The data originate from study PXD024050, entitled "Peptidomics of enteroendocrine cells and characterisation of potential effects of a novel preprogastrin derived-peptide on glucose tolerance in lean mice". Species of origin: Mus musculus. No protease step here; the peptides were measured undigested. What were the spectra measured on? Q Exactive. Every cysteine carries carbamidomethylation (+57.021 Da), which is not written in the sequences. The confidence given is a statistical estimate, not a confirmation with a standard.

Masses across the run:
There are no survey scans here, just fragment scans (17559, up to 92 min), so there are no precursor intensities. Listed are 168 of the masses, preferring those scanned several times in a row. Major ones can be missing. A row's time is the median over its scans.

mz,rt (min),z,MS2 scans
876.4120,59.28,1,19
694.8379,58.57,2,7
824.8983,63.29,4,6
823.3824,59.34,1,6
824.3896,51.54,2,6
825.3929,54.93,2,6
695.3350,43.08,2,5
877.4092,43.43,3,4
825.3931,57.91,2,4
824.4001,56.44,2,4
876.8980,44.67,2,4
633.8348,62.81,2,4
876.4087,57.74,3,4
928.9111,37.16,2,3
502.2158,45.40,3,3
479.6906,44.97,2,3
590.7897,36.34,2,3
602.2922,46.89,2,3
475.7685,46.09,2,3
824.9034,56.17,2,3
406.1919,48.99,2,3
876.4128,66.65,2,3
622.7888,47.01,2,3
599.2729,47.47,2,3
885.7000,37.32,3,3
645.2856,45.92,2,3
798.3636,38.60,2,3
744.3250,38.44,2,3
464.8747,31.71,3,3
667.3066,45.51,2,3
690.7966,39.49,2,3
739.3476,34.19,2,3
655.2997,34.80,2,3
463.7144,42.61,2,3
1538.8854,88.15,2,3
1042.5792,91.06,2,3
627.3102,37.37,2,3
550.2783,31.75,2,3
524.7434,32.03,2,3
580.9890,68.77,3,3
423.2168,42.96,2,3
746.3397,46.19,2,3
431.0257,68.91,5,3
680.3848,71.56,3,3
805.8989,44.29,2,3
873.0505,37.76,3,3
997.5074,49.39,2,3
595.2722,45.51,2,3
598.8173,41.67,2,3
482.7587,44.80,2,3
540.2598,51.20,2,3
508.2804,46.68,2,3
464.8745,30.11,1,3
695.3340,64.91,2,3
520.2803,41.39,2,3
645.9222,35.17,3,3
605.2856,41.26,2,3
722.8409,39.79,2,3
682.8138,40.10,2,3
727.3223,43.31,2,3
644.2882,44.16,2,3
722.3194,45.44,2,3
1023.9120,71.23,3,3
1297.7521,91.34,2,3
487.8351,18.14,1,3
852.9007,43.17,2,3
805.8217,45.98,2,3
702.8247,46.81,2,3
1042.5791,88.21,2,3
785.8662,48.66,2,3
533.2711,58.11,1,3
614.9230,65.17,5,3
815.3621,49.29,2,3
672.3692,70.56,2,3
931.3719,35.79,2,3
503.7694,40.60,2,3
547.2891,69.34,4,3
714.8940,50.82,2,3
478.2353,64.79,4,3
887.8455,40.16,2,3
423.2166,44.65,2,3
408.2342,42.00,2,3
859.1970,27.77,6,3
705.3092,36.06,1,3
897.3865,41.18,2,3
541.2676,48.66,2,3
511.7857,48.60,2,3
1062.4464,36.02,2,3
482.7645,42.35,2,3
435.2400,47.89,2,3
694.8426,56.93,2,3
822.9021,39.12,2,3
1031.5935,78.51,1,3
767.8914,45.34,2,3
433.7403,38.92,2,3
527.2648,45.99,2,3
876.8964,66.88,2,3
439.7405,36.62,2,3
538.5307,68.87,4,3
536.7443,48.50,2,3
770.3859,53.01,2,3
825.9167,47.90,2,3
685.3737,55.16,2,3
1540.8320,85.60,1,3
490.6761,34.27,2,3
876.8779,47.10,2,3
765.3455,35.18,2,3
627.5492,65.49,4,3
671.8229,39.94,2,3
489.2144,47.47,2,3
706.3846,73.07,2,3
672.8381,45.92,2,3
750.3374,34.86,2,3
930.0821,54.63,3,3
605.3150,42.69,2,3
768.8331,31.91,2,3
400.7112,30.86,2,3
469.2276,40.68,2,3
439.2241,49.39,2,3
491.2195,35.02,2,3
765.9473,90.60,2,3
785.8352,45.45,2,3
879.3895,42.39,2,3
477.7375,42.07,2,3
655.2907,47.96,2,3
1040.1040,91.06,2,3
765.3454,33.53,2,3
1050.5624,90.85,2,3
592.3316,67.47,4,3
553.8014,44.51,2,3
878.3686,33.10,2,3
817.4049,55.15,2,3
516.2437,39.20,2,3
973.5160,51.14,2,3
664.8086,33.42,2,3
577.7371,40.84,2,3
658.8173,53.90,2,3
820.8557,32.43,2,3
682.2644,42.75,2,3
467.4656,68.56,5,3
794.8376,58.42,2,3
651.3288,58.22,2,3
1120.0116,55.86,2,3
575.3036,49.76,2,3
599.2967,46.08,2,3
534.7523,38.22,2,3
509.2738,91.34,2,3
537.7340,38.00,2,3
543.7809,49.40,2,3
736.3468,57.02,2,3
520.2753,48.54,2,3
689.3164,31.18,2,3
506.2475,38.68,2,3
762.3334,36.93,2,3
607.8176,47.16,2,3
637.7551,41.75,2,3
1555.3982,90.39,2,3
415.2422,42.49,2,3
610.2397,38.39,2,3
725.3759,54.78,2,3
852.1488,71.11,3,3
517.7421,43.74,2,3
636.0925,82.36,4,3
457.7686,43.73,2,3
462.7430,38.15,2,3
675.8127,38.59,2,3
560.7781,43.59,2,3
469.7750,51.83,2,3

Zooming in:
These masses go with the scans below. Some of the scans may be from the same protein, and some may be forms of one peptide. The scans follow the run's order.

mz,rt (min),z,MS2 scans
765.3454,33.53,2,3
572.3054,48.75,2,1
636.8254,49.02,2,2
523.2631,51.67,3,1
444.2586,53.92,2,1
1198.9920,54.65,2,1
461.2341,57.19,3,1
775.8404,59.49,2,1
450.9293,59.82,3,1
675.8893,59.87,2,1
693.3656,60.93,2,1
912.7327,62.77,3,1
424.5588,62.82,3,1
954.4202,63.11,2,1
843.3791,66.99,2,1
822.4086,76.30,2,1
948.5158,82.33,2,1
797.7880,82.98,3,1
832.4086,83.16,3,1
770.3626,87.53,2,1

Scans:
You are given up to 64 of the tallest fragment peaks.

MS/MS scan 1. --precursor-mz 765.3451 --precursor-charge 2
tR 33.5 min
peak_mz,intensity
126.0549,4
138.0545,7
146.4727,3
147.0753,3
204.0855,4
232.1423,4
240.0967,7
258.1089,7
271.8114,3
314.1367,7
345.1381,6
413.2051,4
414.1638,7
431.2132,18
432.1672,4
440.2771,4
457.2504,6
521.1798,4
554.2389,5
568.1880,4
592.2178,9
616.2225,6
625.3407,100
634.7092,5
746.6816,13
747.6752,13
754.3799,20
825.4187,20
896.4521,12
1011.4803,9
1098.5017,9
Best match: [Acetyl]-ASGSSSDAAEPAGPAGR
Certainty: 0.99
Protein: Tyrosyl-DNA phosphodiesterase 2 (Tdp2, Q9JJX7)
Marked peaks: 625.3407 y7; 825.4187 y9; 754.3799 y8; 896.4521 y10; 1011.4803 y11; 1098.5017 y12; 258.1089 b3; 240.0967 b3-H2O; 414.1638 b5-H2O; 345.1381 b4; 616.2225 b7-H2O; 457.2504 y5; 432.1672 b5; 232.1423 y2

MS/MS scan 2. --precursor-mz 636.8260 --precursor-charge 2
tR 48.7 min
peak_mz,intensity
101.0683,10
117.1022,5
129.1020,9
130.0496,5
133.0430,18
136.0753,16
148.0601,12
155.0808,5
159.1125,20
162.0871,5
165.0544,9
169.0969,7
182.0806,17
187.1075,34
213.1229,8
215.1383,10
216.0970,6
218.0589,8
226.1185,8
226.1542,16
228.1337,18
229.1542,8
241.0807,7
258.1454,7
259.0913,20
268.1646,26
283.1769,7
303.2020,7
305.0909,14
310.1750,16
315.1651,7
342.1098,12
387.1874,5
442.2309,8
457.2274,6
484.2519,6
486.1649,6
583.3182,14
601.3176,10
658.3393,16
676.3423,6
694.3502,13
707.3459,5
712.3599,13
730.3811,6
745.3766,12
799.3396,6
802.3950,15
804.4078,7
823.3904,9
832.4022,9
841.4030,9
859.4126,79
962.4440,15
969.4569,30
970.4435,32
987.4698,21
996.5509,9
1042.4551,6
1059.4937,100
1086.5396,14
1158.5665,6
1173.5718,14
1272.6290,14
Best match: VSVQGGSGPKVEE
Certainty: 0.99
Protein: Diacylglycerol O-acyltransferase 1 (Dgat1, Q9Z2A7)
Marked peaks: 859.4126 y9; 187.1075 b2; 970.4435 y10-NH3; 969.4569 y10-H2O; 268.1646 b3-H2O; 987.4698 y10; 159.1125 a2; 259.0913 y2-H2O; 228.1337 VQ internal; 226.1542 PK internal; 658.3393 y6; 802.3950 y8; 1173.5718 y12; 1086.5396 y11; 148.0601 y1; 745.3766 y7; 601.3176 y5; 841.4030 y9-H2O; 996.5509 b11; 315.1651 SVQ internal; 169.0969 b2-H2O; 283.1769 GPK internal; 155.0808 GP internal; 130.0496 y1-H2O

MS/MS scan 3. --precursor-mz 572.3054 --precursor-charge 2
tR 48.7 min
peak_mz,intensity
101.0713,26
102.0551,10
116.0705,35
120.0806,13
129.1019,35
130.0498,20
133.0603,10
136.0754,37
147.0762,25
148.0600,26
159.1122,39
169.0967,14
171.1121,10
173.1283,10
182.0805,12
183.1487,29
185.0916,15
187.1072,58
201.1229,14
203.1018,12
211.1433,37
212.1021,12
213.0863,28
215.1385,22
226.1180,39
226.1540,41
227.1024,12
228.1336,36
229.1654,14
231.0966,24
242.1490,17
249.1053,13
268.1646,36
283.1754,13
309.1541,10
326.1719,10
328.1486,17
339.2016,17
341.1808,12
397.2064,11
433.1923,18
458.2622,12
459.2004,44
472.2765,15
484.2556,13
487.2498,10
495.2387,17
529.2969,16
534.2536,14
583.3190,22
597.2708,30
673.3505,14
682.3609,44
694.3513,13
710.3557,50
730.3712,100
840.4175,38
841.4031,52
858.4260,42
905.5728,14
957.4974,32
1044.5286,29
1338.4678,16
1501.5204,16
Compared with scan 2, this peptide measures about 129.04 Da lighter. Shared peaks include that scan's b2 and y1. Moved by the same mass: that scan's y5 to 472.2765 (y4 here), y6 to 529.2969 (y5 here), y8 to 673.3505 (y7 here), y9 to 730.3712 (y8 here), y10 to 858.4260 (y9 here).
Best match: VSVQGGSGPKVE
Certainty: 0.99
Protein: Diacylglycerol O-acyltransferase 1 (Dgat1, Q9Z2A7)
Marked peaks: 730.3712 y8; 187.1072 b2; 841.4031 y9-NH3; 858.4260 y9; 159.1122 a2; 840.4175 y9-H2O; 268.1646 b3-H2O; 957.4974 y10; 1044.5286 y11; 101.0713 Q immonium; 148.0600 y1; 130.0498 y1-H2O; 529.2969 y5; 472.2765 y4; 169.0967 b2-H2O; 673.3505 y7; 283.1754 GPK internal; 397.2064 b4-NH3; 102.0551 E immonium

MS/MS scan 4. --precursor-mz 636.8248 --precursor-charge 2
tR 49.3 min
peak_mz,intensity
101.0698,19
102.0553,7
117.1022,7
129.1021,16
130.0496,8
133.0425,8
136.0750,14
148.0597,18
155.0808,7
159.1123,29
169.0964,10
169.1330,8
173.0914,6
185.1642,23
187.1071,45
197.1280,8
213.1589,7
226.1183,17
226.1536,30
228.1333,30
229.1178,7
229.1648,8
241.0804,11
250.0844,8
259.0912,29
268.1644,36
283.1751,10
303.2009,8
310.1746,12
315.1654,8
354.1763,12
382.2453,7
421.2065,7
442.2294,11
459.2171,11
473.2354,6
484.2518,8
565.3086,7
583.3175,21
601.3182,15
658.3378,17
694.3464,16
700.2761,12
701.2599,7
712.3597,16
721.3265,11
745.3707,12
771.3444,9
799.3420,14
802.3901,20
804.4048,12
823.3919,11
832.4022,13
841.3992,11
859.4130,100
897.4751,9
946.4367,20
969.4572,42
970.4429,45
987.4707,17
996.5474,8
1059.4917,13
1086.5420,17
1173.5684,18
The same precursor as scan 2. Recurring here: that scan's y5, y6, y7, y8, y9, y10, y11 and y12.
Best match: VSVQGGSGPKVEE
Certainty: 0.99
Protein: Diacylglycerol O-acyltransferase 1 (Dgat1, Q9Z2A7)
Marked peaks: 859.4130 y9; 970.4429 y10-NH3; 187.1071 b2; 969.4572 y10-H2O; 268.1644 b3-H2O; 226.1536 PK internal; 228.1333 VQ internal; 259.0912 y2-H2O; 159.1123 a2; 802.3901 y8; 101.0698 Q immonium; 148.0597 y1; 1173.5684 y12; 658.3378 y6; 987.4707 y10; 1086.5420 y11; 601.3182 y5; 745.3707 y7; 841.3992 y9-H2O; 283.1751 GPK internal; 169.0964 b2-H2O; 897.4751 b10; 996.5474 b11; 315.1654 SVQ internal; 130.0496 y1-H2O; 102.0553 E immonium; 382.2453 GPKV internal; 155.0808 GP internal; 421.2065 y9-H2O^2+; 229.1178 VE internal

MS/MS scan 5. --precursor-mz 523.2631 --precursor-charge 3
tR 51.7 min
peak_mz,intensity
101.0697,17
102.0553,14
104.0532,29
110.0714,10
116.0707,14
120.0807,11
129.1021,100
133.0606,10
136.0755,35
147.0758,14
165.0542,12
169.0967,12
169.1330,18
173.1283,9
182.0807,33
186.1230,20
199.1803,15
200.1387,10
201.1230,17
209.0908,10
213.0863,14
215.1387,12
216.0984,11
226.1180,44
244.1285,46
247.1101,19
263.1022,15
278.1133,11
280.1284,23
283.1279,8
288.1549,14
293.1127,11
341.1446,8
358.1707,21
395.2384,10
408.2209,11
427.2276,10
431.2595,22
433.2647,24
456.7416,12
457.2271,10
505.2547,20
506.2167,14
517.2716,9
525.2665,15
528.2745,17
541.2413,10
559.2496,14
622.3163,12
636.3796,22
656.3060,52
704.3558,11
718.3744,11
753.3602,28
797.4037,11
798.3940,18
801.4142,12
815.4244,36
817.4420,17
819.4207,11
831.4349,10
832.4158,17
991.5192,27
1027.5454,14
Best match: MSKPDPPPSQSKPAT
Certainty: 0.90
Protein: Tight junction protein 1 (Tjp1, P39447)
Marked peaks: 656.3060 b6; 815.4244 y8; 104.0532 M immonium; 753.3602 b7; 991.5192 y10-H2O; 280.1284 b5^2+; 798.3940 y8-NH3; 528.2745 PSQSK internal; 101.0697 Q immonium; 102.0553 y1-H2O; 288.1549 y3; 559.2496 b5; 456.7416 y9^2+; 408.2209 y8^2+; 797.4037 y8-H2O; 718.3744 y7; 541.2413 b5-H2O

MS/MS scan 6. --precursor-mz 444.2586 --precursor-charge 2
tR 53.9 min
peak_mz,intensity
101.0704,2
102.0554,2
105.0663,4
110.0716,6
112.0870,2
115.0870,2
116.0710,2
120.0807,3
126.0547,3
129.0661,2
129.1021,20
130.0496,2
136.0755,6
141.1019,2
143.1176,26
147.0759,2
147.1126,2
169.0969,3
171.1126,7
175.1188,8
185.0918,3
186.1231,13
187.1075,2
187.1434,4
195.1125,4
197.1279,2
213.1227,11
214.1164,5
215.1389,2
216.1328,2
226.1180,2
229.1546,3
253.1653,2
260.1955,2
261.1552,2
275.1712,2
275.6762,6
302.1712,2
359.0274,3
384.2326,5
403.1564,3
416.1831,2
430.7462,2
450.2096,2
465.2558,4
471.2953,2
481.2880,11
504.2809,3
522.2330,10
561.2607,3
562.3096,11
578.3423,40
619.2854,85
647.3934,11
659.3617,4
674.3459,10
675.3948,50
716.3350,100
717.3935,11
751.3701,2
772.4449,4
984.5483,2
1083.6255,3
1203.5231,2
Best match: GIGRPPPPP
Certainty: 0.90
Protein: Submaxillary gland androgen-regulated protein 3A (Smr3a, Q61900)
Marked peaks: 675.3948 b7; 578.3423 b6; 143.1176 a2; 213.1227 y2; 647.3934 a7; 481.2880 b5; 717.3935 y7; 171.1126 b2; 384.2326 b4; 772.4449 b8; 195.1125 y2-H2O; 504.2809 y5; 116.0710 y1; 112.0870 R-NH3 immonium

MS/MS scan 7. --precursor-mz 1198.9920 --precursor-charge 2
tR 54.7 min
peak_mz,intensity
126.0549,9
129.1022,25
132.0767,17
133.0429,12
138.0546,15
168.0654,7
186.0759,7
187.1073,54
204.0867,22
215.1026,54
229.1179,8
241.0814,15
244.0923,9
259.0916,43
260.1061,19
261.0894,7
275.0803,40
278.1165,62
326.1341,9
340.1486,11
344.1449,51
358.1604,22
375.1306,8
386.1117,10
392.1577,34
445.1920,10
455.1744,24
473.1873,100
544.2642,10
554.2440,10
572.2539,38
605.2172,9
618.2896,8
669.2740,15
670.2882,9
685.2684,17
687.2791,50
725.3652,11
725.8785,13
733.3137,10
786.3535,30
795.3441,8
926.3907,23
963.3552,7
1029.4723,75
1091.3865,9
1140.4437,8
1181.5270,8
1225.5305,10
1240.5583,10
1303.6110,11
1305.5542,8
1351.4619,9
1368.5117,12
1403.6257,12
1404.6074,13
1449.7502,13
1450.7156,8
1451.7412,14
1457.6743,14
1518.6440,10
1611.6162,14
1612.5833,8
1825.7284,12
Best match: DVEEVDVKDPNYDDDQENCV
Certainty: 0.99
Protein: Programmed cell death protein 4 (Pdcd4, Q61823)
Marked peaks: 473.1873 b4; 1029.4723 b9; 278.1165 y2; 215.1026 b2; 187.1073 a2; 344.1449 b3; 687.2791 b6; 259.0916 EE internal; 275.0803 NC internal; 572.2539 b5; 392.1577 y3; 786.3535 b7; 455.1744 b4-H2O; 358.1604 VEE internal; 260.1061 y2-H2O; 241.0814 EE-H2O internal; 669.2740 b6-H2O; 1611.6162 y13; 1368.5117 y11; 1825.7284 y15; 1403.6257 b12; 133.0429 C(cam) immonium; 340.1486 VEE-H2O internal; 554.2440 b5-H2O; 1240.5583 b11; 544.2642 a5; 445.1920 a4; 1518.6440 b13; 605.2172 PNYDD internal; 326.1341 b3-H2O; 244.0923 DQ internal; 1351.4619 y11-NH3; 229.1179 VE internal; 1140.4437 b19^2+; 375.1306 y3-NH3

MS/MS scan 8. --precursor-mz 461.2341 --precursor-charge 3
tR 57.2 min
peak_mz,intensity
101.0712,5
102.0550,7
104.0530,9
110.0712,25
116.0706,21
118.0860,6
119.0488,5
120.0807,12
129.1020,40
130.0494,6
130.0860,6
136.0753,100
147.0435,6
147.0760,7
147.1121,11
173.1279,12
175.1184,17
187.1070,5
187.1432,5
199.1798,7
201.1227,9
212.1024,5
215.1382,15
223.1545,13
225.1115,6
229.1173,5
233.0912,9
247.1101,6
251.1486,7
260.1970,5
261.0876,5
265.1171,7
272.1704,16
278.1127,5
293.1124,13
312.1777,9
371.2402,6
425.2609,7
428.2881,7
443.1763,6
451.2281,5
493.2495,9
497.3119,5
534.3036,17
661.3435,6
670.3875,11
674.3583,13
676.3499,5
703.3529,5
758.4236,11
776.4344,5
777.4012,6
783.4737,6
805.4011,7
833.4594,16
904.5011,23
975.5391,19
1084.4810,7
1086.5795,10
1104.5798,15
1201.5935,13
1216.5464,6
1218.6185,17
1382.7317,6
Best match: YNEAAGNKYVPR
Certainty: 0.99
Protein: Tubulin beta-2A chain (Tubb2a, Q7TMM9)
Marked peaks: 136.0753 Y immonium; 904.5011 y8; 975.5391 y9; 534.3036 y4; 175.1184 y1; 1218.6185 y11; 833.4594 y7; 272.1704 y2; 1104.5798 y10; 1201.5935 y11-NH3; 1086.5795 y10-H2O; 102.0550 E immonium; 371.2402 y3; 776.4344 y6; 261.0876 b2-NH3; 278.1127 b2

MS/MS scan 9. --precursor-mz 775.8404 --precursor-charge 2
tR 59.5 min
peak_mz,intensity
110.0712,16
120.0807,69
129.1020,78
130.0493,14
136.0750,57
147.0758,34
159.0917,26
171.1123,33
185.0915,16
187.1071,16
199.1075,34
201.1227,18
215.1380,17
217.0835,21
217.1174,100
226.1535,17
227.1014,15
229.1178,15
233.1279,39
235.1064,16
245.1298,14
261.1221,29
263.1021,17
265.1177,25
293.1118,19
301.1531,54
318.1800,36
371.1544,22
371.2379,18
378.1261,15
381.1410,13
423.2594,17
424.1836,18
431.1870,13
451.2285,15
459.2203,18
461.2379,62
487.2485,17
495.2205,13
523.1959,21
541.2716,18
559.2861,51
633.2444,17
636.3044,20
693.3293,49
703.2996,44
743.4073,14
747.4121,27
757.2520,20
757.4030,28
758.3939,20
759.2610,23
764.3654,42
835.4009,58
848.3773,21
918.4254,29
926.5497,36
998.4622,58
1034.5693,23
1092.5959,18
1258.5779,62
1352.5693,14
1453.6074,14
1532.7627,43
Best match: PTGDFDSKPSWADQ
Certainty: 0.90
Protein: Eukaryotic translation initiation factor 3 subunit G (Eif3g, Q9Z1D1)
Marked peaks: 120.0807 F immonium; 703.2996 y6; 199.1075 b2; 147.0758 y1; 171.1123 a2; 918.4254 y8; 159.0917 W immonium; 371.1544 b4; 848.3773 b8; 633.2444 b6; 378.1261 DFD internal; 1453.6074 y13; 1352.5693 y12; 130.0493 y1-NH3

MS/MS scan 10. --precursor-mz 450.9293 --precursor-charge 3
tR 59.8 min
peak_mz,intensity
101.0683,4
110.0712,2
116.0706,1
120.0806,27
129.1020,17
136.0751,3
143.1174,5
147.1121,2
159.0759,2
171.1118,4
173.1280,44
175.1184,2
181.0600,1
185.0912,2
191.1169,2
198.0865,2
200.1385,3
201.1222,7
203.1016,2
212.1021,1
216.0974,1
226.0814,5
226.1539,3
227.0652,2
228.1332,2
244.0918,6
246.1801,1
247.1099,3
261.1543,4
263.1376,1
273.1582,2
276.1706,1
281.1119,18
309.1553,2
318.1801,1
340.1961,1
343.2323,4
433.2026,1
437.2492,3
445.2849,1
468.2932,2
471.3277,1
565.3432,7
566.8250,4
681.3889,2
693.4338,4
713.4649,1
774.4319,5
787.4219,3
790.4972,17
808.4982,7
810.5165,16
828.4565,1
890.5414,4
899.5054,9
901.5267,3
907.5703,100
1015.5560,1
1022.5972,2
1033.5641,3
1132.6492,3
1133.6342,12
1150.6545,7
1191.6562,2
Best match: SLQDPPNKKPKV
Certainty: 0.99
Protein: UDP-glucose 6-dehydrogenase (Ugdh, O70475)
Marked peaks: 907.5703 y8; 173.1280 a2; 810.5165 y7; 1133.6342 y10-NH3; 201.1222 b2; 565.3432 PPNKK internal; 1150.6545 y10; 244.0918 QD internal; 343.2323 y3; 890.5414 y8-NH3; 693.4338 PNKKPK internal; 566.8250 y10-H2O^2+; 226.1539 KP internal; 437.2492 PPNK internal; 1132.6492 y10-H2O; 1022.5972 y9; 309.1553 PPN internal; 468.2932 PNKK internal; 340.1961 PNK internal; 713.4649 y6; 212.1021 PN internal; 246.1801 y2; 471.3277 y4; 216.0974 QD-CO internal

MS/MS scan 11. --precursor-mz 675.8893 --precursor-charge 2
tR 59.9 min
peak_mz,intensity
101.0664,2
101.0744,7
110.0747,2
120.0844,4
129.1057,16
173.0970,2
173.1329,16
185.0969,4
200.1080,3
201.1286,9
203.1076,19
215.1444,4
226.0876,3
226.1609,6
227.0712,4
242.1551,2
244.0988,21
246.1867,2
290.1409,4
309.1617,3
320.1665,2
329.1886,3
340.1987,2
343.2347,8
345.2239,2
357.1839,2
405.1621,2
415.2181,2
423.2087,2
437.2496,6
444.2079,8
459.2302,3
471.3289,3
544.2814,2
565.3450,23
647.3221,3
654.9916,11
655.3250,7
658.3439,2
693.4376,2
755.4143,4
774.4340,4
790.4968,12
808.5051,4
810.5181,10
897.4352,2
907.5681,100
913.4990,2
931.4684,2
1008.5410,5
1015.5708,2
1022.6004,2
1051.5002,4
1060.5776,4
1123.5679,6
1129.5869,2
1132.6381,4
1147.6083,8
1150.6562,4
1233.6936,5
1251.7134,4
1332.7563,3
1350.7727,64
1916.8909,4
The same neutral mass as scan 10, at another charge and at about the same time. Recurring here: that scan's y3, y4, y7, y8, y9 and y10.
Best match: SLQDPPNKKPKV
Certainty: 0.99
Protein: UDP-glucose 6-dehydrogenase (Ugdh, O70475)
Marked peaks: 907.5681 y8; 1350.7727 p; 565.3450 PPNKK internal; 810.5181 y7; 444.2079 b4; 343.2347 y3; 437.2496 PPNK internal; 1008.5410 b9; 1233.6936 b11; 1132.6381 y10-H2O; 1150.6562 y10; 471.3289 y4; 1022.6004 y9; 340.1987 PNK internal; 693.4376 PNKKPK internal

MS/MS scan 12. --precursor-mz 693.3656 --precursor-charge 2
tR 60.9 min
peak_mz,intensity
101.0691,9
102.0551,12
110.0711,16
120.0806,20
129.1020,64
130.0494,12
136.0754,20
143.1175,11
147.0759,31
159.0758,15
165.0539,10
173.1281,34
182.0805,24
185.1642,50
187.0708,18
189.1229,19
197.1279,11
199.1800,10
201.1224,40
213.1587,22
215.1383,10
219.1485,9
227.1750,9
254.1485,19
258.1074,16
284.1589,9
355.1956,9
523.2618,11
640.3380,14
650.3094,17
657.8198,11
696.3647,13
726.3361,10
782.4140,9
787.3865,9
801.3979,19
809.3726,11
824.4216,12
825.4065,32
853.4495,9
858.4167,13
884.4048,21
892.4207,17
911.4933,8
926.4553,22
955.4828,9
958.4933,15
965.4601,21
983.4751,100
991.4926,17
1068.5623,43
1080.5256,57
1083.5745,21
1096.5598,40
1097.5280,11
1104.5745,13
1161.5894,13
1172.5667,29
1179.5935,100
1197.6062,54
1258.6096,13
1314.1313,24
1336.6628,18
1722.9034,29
Best match: VPRDVEETGITVA
Certainty: 0.99
Protein: Zinc finger CCCH domain-containing protein 15 (Zc3h15, Q3TIV5)
Marked peaks: 1179.5935 b11-H2O; 983.4751 b9; 1197.6062 b11; 1068.5623 a10; 1096.5598 b10; 825.4065 b7; 1172.5667 y11-NH3; 926.4553 b8; 965.4601 b9-H2O; 801.3979 y8-H2O; 189.1229 y2; 696.3647 b6; 102.0551 E immonium; 197.1279 b2; 726.3361 PRDVEE internal; 955.4828 a9

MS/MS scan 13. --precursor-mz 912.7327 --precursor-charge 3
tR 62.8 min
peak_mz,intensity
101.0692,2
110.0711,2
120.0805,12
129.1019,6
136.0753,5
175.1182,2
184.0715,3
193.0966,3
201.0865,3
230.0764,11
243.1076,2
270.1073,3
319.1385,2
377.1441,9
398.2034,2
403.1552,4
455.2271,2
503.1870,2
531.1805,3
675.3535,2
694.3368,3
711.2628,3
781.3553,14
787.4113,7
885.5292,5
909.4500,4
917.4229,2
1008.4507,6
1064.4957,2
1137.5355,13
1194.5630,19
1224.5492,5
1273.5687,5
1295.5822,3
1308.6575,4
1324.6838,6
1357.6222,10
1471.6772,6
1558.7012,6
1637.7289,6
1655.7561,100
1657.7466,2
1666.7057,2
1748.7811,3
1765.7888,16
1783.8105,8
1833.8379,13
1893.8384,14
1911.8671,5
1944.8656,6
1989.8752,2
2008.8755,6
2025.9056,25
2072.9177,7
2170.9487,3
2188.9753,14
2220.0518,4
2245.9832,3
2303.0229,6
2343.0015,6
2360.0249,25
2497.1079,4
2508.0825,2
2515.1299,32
Best match: unassigned

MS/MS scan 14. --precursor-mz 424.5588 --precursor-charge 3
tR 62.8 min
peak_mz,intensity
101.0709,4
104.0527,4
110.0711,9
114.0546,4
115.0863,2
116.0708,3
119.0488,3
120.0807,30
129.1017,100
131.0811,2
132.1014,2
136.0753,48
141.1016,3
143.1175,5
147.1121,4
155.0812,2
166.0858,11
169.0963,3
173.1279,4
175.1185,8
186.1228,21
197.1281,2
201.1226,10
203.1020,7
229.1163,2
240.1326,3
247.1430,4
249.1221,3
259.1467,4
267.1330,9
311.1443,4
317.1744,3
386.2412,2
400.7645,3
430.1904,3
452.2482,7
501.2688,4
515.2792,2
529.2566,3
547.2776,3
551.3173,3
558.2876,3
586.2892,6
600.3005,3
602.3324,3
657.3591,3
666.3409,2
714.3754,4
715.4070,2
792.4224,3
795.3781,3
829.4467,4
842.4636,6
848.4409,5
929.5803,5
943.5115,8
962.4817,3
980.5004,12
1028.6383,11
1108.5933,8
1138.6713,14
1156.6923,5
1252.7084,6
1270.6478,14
Best match: YKGKEDVGKTF
Certainty: 0.99
Protein: Protein RER1 (Rer1, Q9CQU3)
Marked peaks: 136.0753 Y immonium; 120.0807 F immonium; 980.5004 y9; 166.0858 y1; 267.1330 y2; 1108.5933 y10; 452.2482 y4; 551.3173 y5; 249.1221 y2-H2O; 962.4817 y9-H2O; 795.3781 y7; 430.1904 GKED internal; 666.3409 y6; 386.2412 VGKT internal

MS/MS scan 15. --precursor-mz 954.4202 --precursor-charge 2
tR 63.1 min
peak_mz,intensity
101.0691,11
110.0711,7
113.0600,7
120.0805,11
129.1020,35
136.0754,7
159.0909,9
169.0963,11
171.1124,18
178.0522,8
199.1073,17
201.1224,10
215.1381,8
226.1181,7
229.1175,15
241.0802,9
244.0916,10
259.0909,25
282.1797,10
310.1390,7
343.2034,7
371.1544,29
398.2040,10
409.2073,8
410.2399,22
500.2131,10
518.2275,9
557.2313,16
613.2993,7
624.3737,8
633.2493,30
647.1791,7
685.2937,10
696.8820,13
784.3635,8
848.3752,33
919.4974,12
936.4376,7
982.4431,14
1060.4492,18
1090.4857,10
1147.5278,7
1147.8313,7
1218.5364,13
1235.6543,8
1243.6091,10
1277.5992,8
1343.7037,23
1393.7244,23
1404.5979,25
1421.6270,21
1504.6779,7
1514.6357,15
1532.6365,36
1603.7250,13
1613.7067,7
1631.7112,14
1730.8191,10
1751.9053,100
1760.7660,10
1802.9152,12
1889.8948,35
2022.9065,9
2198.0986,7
Against scan 9, this peptide measures about 357.16 Da heavier. Recurring here: scan 9's b2, b4, b6 and b8. Shifted by that mass: that scan's y6 to 1060.4492 (y9 here).
Best match: PTGDFDSKPSWADQVEE
Certainty: 0.99
Protein: Eukaryotic translation initiation factor 3 subunit G (Eif3g, Q9Z1D1)
Marked peaks: 848.3752 b8; 633.2493 b6; 371.1544 b4; 259.0909 y2-H2O; 1404.5979 b13; 1060.4492 y9; 171.1124 a2; 199.1073 b2; 557.2313 PSWAD internal; 1514.6357 b14-H2O; 1631.7112 b15; 1218.5364 b11; 1603.7250 a15; 120.0805 F immonium; 101.0691 Q immonium; 500.2131 b5-H2O; 685.2937 PSWADQ internal; 1760.7660 b16; 518.2275 b5; 159.0909 W immonium; 1613.7067 b15-H2O

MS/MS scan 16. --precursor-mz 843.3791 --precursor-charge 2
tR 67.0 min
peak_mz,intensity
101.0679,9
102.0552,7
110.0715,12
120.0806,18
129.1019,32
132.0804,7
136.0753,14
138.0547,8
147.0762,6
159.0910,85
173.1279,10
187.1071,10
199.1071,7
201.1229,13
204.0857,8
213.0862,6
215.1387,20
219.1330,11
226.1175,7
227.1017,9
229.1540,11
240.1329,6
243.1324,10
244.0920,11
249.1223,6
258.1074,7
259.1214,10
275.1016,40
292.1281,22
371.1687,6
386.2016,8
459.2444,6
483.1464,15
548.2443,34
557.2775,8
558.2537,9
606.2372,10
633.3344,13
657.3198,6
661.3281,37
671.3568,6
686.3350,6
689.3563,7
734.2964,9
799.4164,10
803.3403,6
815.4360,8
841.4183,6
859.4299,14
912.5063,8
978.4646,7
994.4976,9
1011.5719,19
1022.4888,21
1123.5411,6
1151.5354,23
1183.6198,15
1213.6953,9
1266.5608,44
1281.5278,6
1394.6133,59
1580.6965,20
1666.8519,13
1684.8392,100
Best match: FEDRIPTYEDQWS
Certainty: 0.99
Protein: Tight junction protein 1 (Tjp1, P39447)
Marked peaks: 159.0910 W immonium; 1394.6133 b11; 1266.5608 b10; 661.3281 b5; 548.2443 b4; 1151.5354 b9; 292.1281 y2; 1022.4888 b8; 1580.6965 b12; 120.0806 F immonium; 136.0753 Y immonium; 859.4299 b7; 633.3344 a5; 244.0920 DQ internal; 606.2372 PTYED internal; 734.2964 PTYEDQ internal; 994.4976 a8; 102.0552 E immonium; 199.1071 PT internal; 249.1223 a2; 1123.5411 a9; 841.4183 b7-H2O

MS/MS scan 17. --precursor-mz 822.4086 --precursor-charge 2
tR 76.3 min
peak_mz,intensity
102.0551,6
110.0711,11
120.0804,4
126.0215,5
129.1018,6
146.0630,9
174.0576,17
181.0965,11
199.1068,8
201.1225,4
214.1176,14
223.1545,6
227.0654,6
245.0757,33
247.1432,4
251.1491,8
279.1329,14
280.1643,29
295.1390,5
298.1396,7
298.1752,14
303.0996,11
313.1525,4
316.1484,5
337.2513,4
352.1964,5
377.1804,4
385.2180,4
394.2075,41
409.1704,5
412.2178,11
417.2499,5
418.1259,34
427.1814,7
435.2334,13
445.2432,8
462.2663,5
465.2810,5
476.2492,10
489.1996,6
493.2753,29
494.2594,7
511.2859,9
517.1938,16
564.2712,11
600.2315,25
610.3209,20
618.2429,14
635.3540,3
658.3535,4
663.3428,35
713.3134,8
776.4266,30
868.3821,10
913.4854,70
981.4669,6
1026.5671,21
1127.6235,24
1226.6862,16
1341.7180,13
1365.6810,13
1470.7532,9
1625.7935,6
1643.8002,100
Best match: [Acetyl]-MEDVTLHIVERPY
Certainty: 0.99
Protein: Caveolae-associated protein 1 (Cavin1, O54724)
Marked peaks: 1643.8002 p; 913.4854 y7; 663.3428 y5; 418.1259 b3; 245.0757 ED internal; 776.4266 y6; 600.2315 b5-H2O; 1127.6235 y9; 1026.5671 y8; 174.0576 b1; 517.1938 b4; 1226.6862 y10; 279.1329 y2; 618.2429 b5; 435.2334 y3; 1365.6810 b11; 1341.7180 y11; 564.2712 y4; 303.0996 b2; 110.0711 H immonium; 868.3821 b7; 1470.7532 y12; 146.0630 a1; 251.1491 LH internal; 713.3134 b6-H2O; 298.1396 DVT-H2O internal; 489.1996 a4; 227.0654 ED-H2O internal; 102.0551 E immonium; 223.1545 LH-CO internal; 981.4669 b8; 316.1484 DVT internal; 352.1964 TLH internal; 465.2810 TLHI internal; 201.1225 VT internal; 385.2180 VER internal

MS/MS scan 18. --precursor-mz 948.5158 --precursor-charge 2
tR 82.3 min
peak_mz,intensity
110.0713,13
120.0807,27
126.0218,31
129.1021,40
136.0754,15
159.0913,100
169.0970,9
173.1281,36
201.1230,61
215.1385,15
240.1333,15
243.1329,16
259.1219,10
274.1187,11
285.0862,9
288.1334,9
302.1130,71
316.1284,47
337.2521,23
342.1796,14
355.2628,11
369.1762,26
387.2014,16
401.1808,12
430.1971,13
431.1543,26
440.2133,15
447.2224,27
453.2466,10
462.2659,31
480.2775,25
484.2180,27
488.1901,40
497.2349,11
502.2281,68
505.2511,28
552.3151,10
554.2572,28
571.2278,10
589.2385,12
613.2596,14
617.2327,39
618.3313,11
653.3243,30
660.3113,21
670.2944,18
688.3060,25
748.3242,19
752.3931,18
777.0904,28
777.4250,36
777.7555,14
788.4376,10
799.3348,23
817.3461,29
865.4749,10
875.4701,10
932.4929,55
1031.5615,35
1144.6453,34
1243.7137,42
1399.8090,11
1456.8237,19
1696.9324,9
Best match: [Acetyl]-ASPAAGGVVIVGSGLIGRSW
Certainty: 0.99
Protein: Lambda-crystallin homolog (Cryl1, Q99KP3)
Marked peaks: 159.0913 W immonium; 932.4929 y9; 1243.7137 y12; 1031.5615 y10; 1144.6453 y11; 653.3243 b8; 554.2572 b7; 505.2511 y4; 369.1762 b4; 1456.8237 y15; 752.3931 b9; 440.2133 b5; 240.1333 PAA internal; 618.3313 y5; 274.1187 y2-H2O; 497.2349 b6; 1399.8090 y14; 453.2466 PAAGGV internal; 875.4701 y8; 788.4376 y7; 865.4749 b10

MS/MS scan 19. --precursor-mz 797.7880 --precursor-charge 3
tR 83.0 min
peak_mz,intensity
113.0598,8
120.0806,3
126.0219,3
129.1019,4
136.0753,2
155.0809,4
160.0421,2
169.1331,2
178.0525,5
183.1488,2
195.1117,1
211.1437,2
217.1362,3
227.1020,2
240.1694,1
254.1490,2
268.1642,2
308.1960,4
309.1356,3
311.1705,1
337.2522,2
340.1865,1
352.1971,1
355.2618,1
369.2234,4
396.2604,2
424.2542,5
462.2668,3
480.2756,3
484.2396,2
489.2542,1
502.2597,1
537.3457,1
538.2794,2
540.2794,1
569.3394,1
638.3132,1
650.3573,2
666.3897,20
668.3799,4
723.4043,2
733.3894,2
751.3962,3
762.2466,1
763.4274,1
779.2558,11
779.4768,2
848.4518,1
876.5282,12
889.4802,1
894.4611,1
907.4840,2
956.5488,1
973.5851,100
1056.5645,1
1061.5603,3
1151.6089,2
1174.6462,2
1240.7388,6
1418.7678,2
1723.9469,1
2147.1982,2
Best match: IMPGVGLPELGSPGLPPLPSLPPR
Certainty: 0.90
Protein: Golgi reassembly-stacking protein 2 (Gorasp2, Q99JX3)
Marked peaks: 973.5851 y9; 666.3897 y6; 876.5282 y8; 1240.7388 y12; 424.2542 PGVGL internal; 308.1960 LPP internal; 668.3799 b7; 369.2234 y3; 155.0809 PG internal; 217.1362 a2; 462.2668 PGLPP internal; 779.4768 y7; 183.1488 LP-CO internal; 227.1020 PE internal; 484.2396 PELGS internal; 211.1437 LP internal; 2147.1982 y22; 268.1642 GLP internal; 254.1490 PGV internal; 1418.7678 b15; 1151.6089 b12; 340.1865 LPE internal; 352.1971 y3-NH3; 569.3394 y5; 956.5488 y9-NH3; 311.1705 PGVG internal; 195.1117 PP internal

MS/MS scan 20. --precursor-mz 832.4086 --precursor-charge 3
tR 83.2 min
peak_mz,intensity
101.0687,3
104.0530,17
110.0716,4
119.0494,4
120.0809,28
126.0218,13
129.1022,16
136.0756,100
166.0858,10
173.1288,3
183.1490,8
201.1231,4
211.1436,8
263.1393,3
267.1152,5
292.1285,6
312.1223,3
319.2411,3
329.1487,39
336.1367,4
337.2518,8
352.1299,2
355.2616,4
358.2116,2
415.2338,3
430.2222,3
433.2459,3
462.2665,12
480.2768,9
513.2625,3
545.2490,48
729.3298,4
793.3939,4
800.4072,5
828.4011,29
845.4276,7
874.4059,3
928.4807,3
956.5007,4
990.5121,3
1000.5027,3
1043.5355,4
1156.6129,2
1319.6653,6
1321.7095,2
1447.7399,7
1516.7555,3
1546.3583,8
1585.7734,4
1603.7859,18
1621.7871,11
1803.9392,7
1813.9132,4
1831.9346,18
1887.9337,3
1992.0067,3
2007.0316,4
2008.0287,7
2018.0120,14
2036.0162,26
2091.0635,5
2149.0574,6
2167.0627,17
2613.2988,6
Best match: RLCDPSVKSIYQSSPLFGMYF
Certainty: 0.99
Protein: Mitochondrial amidoxime reducing component 2 (Mtarc2, Q922Q1)
Marked peaks: 136.0756 Y immonium; 545.2490 b4; 329.1487 y2; 828.4011 b7; 120.0809 F immonium; 2036.0162 b18; 1603.7859 b14-H2O; 1831.9346 b16; 2167.0627 b19; 104.0530 M immonium; 2018.0120 b18-H2O; 1621.7871 b14; 166.0858 y1; 211.1436 PL internal; 183.1490 PL-CO internal; 1803.9392 a16; 2008.0287 a18; 1447.7399 b12; 2149.0574 b19-H2O; 292.1285 YQ internal; 1319.6653 b11; 800.4072 a7; 1813.9132 b16-H2O; 1043.5355 b9; 729.3298 b6; 201.1231 SI internal; 956.5007 b8; 336.1367 FGM internal; 173.1288 SI-CO internal; 874.4059 y7; 430.2222 b3; 415.2338 PLFG internal; 513.2625 b9-H2O^2+; 1516.7555 b13-H2O; 358.2116 PLF internal; 1156.6129 b10; 352.1299 GMY internal

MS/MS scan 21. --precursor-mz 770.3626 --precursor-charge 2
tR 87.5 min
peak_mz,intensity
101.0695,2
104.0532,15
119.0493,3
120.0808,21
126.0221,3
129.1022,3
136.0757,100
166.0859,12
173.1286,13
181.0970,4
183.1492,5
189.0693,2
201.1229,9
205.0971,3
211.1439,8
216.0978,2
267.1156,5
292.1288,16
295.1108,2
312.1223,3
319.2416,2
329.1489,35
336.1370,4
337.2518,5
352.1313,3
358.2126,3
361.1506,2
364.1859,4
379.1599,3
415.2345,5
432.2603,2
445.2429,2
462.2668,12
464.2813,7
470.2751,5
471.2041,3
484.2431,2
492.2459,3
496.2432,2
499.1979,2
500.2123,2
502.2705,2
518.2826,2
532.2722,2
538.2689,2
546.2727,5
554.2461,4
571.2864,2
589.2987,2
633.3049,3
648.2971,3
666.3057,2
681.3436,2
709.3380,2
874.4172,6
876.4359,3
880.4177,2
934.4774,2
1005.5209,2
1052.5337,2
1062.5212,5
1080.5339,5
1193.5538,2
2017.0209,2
Compared with scan 20, the neutral mass is about 955.49 Da lighter. Recurring here: scan 20's y1, y2 and y7. Shifted by that mass: that scan's b10 to 201.1229 (b2 here), b12 to 492.2459 (b4 here), b14 to 666.3057 (b6 here), b16 to 876.4359 (b8 here), b18 to 1080.5339 (b10 here).
Best match: SIYQSSPLFGMYF
Certainty: 0.99
Protein: Mitochondrial amidoxime reducing component 2 (Mtarc2, Q922Q1)
Marked peaks: 136.0757 Y immonium; 329.1489 y2; 120.0808 F immonium; 292.1288 YQ internal; 104.0532 M immonium; 173.1286 a2; 166.0859 y1; 201.1229 b2; 211.1439 PL internal; 874.4172 y7; 1062.5212 b10-H2O; 1080.5339 b10; 546.2727 PLFGM internal; 415.2345 PLFG internal; 267.1156 MY-CO internal; 183.1492 PL-CO internal; 336.1370 FGM internal; 364.1859 b3; 358.2126 PLF internal; 876.4359 b8; 648.2971 b6-H2O; 352.1313 GMY internal; 492.2459 b4; 379.1599 YQS internal; 205.0971 FG internal; 295.1108 MY internal; 189.0693 GM internal; 361.1506 YQS-H2O internal; 709.3380 PLFGMY internal; 216.0978 QS internal; 101.0695 Q immonium; 499.1979 y4-H2O; 666.3057 b6; 1052.5337 a10; 445.2429 SPLF internal; 1193.5538 b11-H2O

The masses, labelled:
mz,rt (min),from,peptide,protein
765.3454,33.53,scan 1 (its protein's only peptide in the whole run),[Acetyl]-ASGSSSDAAEPAGPAGR,Tdp2 (rests on one peptide)
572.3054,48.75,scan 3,VSVQGGSGPKVE,Dgat1
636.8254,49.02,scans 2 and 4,VSVQGGSGPKVEE,Dgat1
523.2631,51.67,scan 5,MSKPDPPPSQSKPAT,Tjp1
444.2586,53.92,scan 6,GIGRPPPPP,Smr3a
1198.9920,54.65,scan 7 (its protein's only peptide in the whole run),DVEEVDVKDPNYDDDQENCV,Pdcd4 (rests on one peptide)
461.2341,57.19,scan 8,YNEAAGNKYVPR,Tubb2a
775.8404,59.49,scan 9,PTGDFDSKPSWADQ,Eif3g
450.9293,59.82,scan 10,SLQDPPNKKPKV,Ugdh
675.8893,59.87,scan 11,SLQDPPNKKPKV,Ugdh
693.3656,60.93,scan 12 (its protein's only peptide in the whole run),VPRDVEETGITVA,Zc3h15 (rests on one peptide)
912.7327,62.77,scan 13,not assigned,-
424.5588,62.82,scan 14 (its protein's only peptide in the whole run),YKGKEDVGKTF,Rer1 (rests on one peptide)
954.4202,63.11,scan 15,PTGDFDSKPSWADQVEE,Eif3g
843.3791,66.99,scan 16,FEDRIPTYEDQWS,Tjp1
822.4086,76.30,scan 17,[Acetyl]-MEDVTLHIVERPY,Cavin1
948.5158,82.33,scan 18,[Acetyl]-ASPAAGGVVIVGSGLIGRSW,Cryl1
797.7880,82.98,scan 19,IMPGVGLPELGSPGLPPLPSLPPR,Gorasp2
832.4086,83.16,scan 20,RLCDPSVKSIYQSSPLFGMYF,Mtarc2
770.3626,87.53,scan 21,SIYQSSPLFGMYF,Mtarc2

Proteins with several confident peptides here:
- Scans 2, 3 and 4: 2 peptides of Diacylglycerol O-acyltransferase 1 (Dgat1, Q9Z2A7). These scans cover residues 19-31 of its 498 residues.
- Scans 5 and 16: 2 peptides of Tight junction protein 1 (Tjp1, P39447). These scans cover residues 1080-1092 and 1468-1482 of its 1745 residues.
- Scans 9 and 15: 2 peptides of Eukaryotic translation initiation factor 3 subunit G (Eif3g, Q9Z1D1). These scans cover residues 2-18 of its 320 residues.
- Scans 20 and 21: 2 peptides of Mitochondrial amidoxime reducing component 2 (Mtarc2, Q922Q1). These scans cover residues 299-319 of its 338 residues.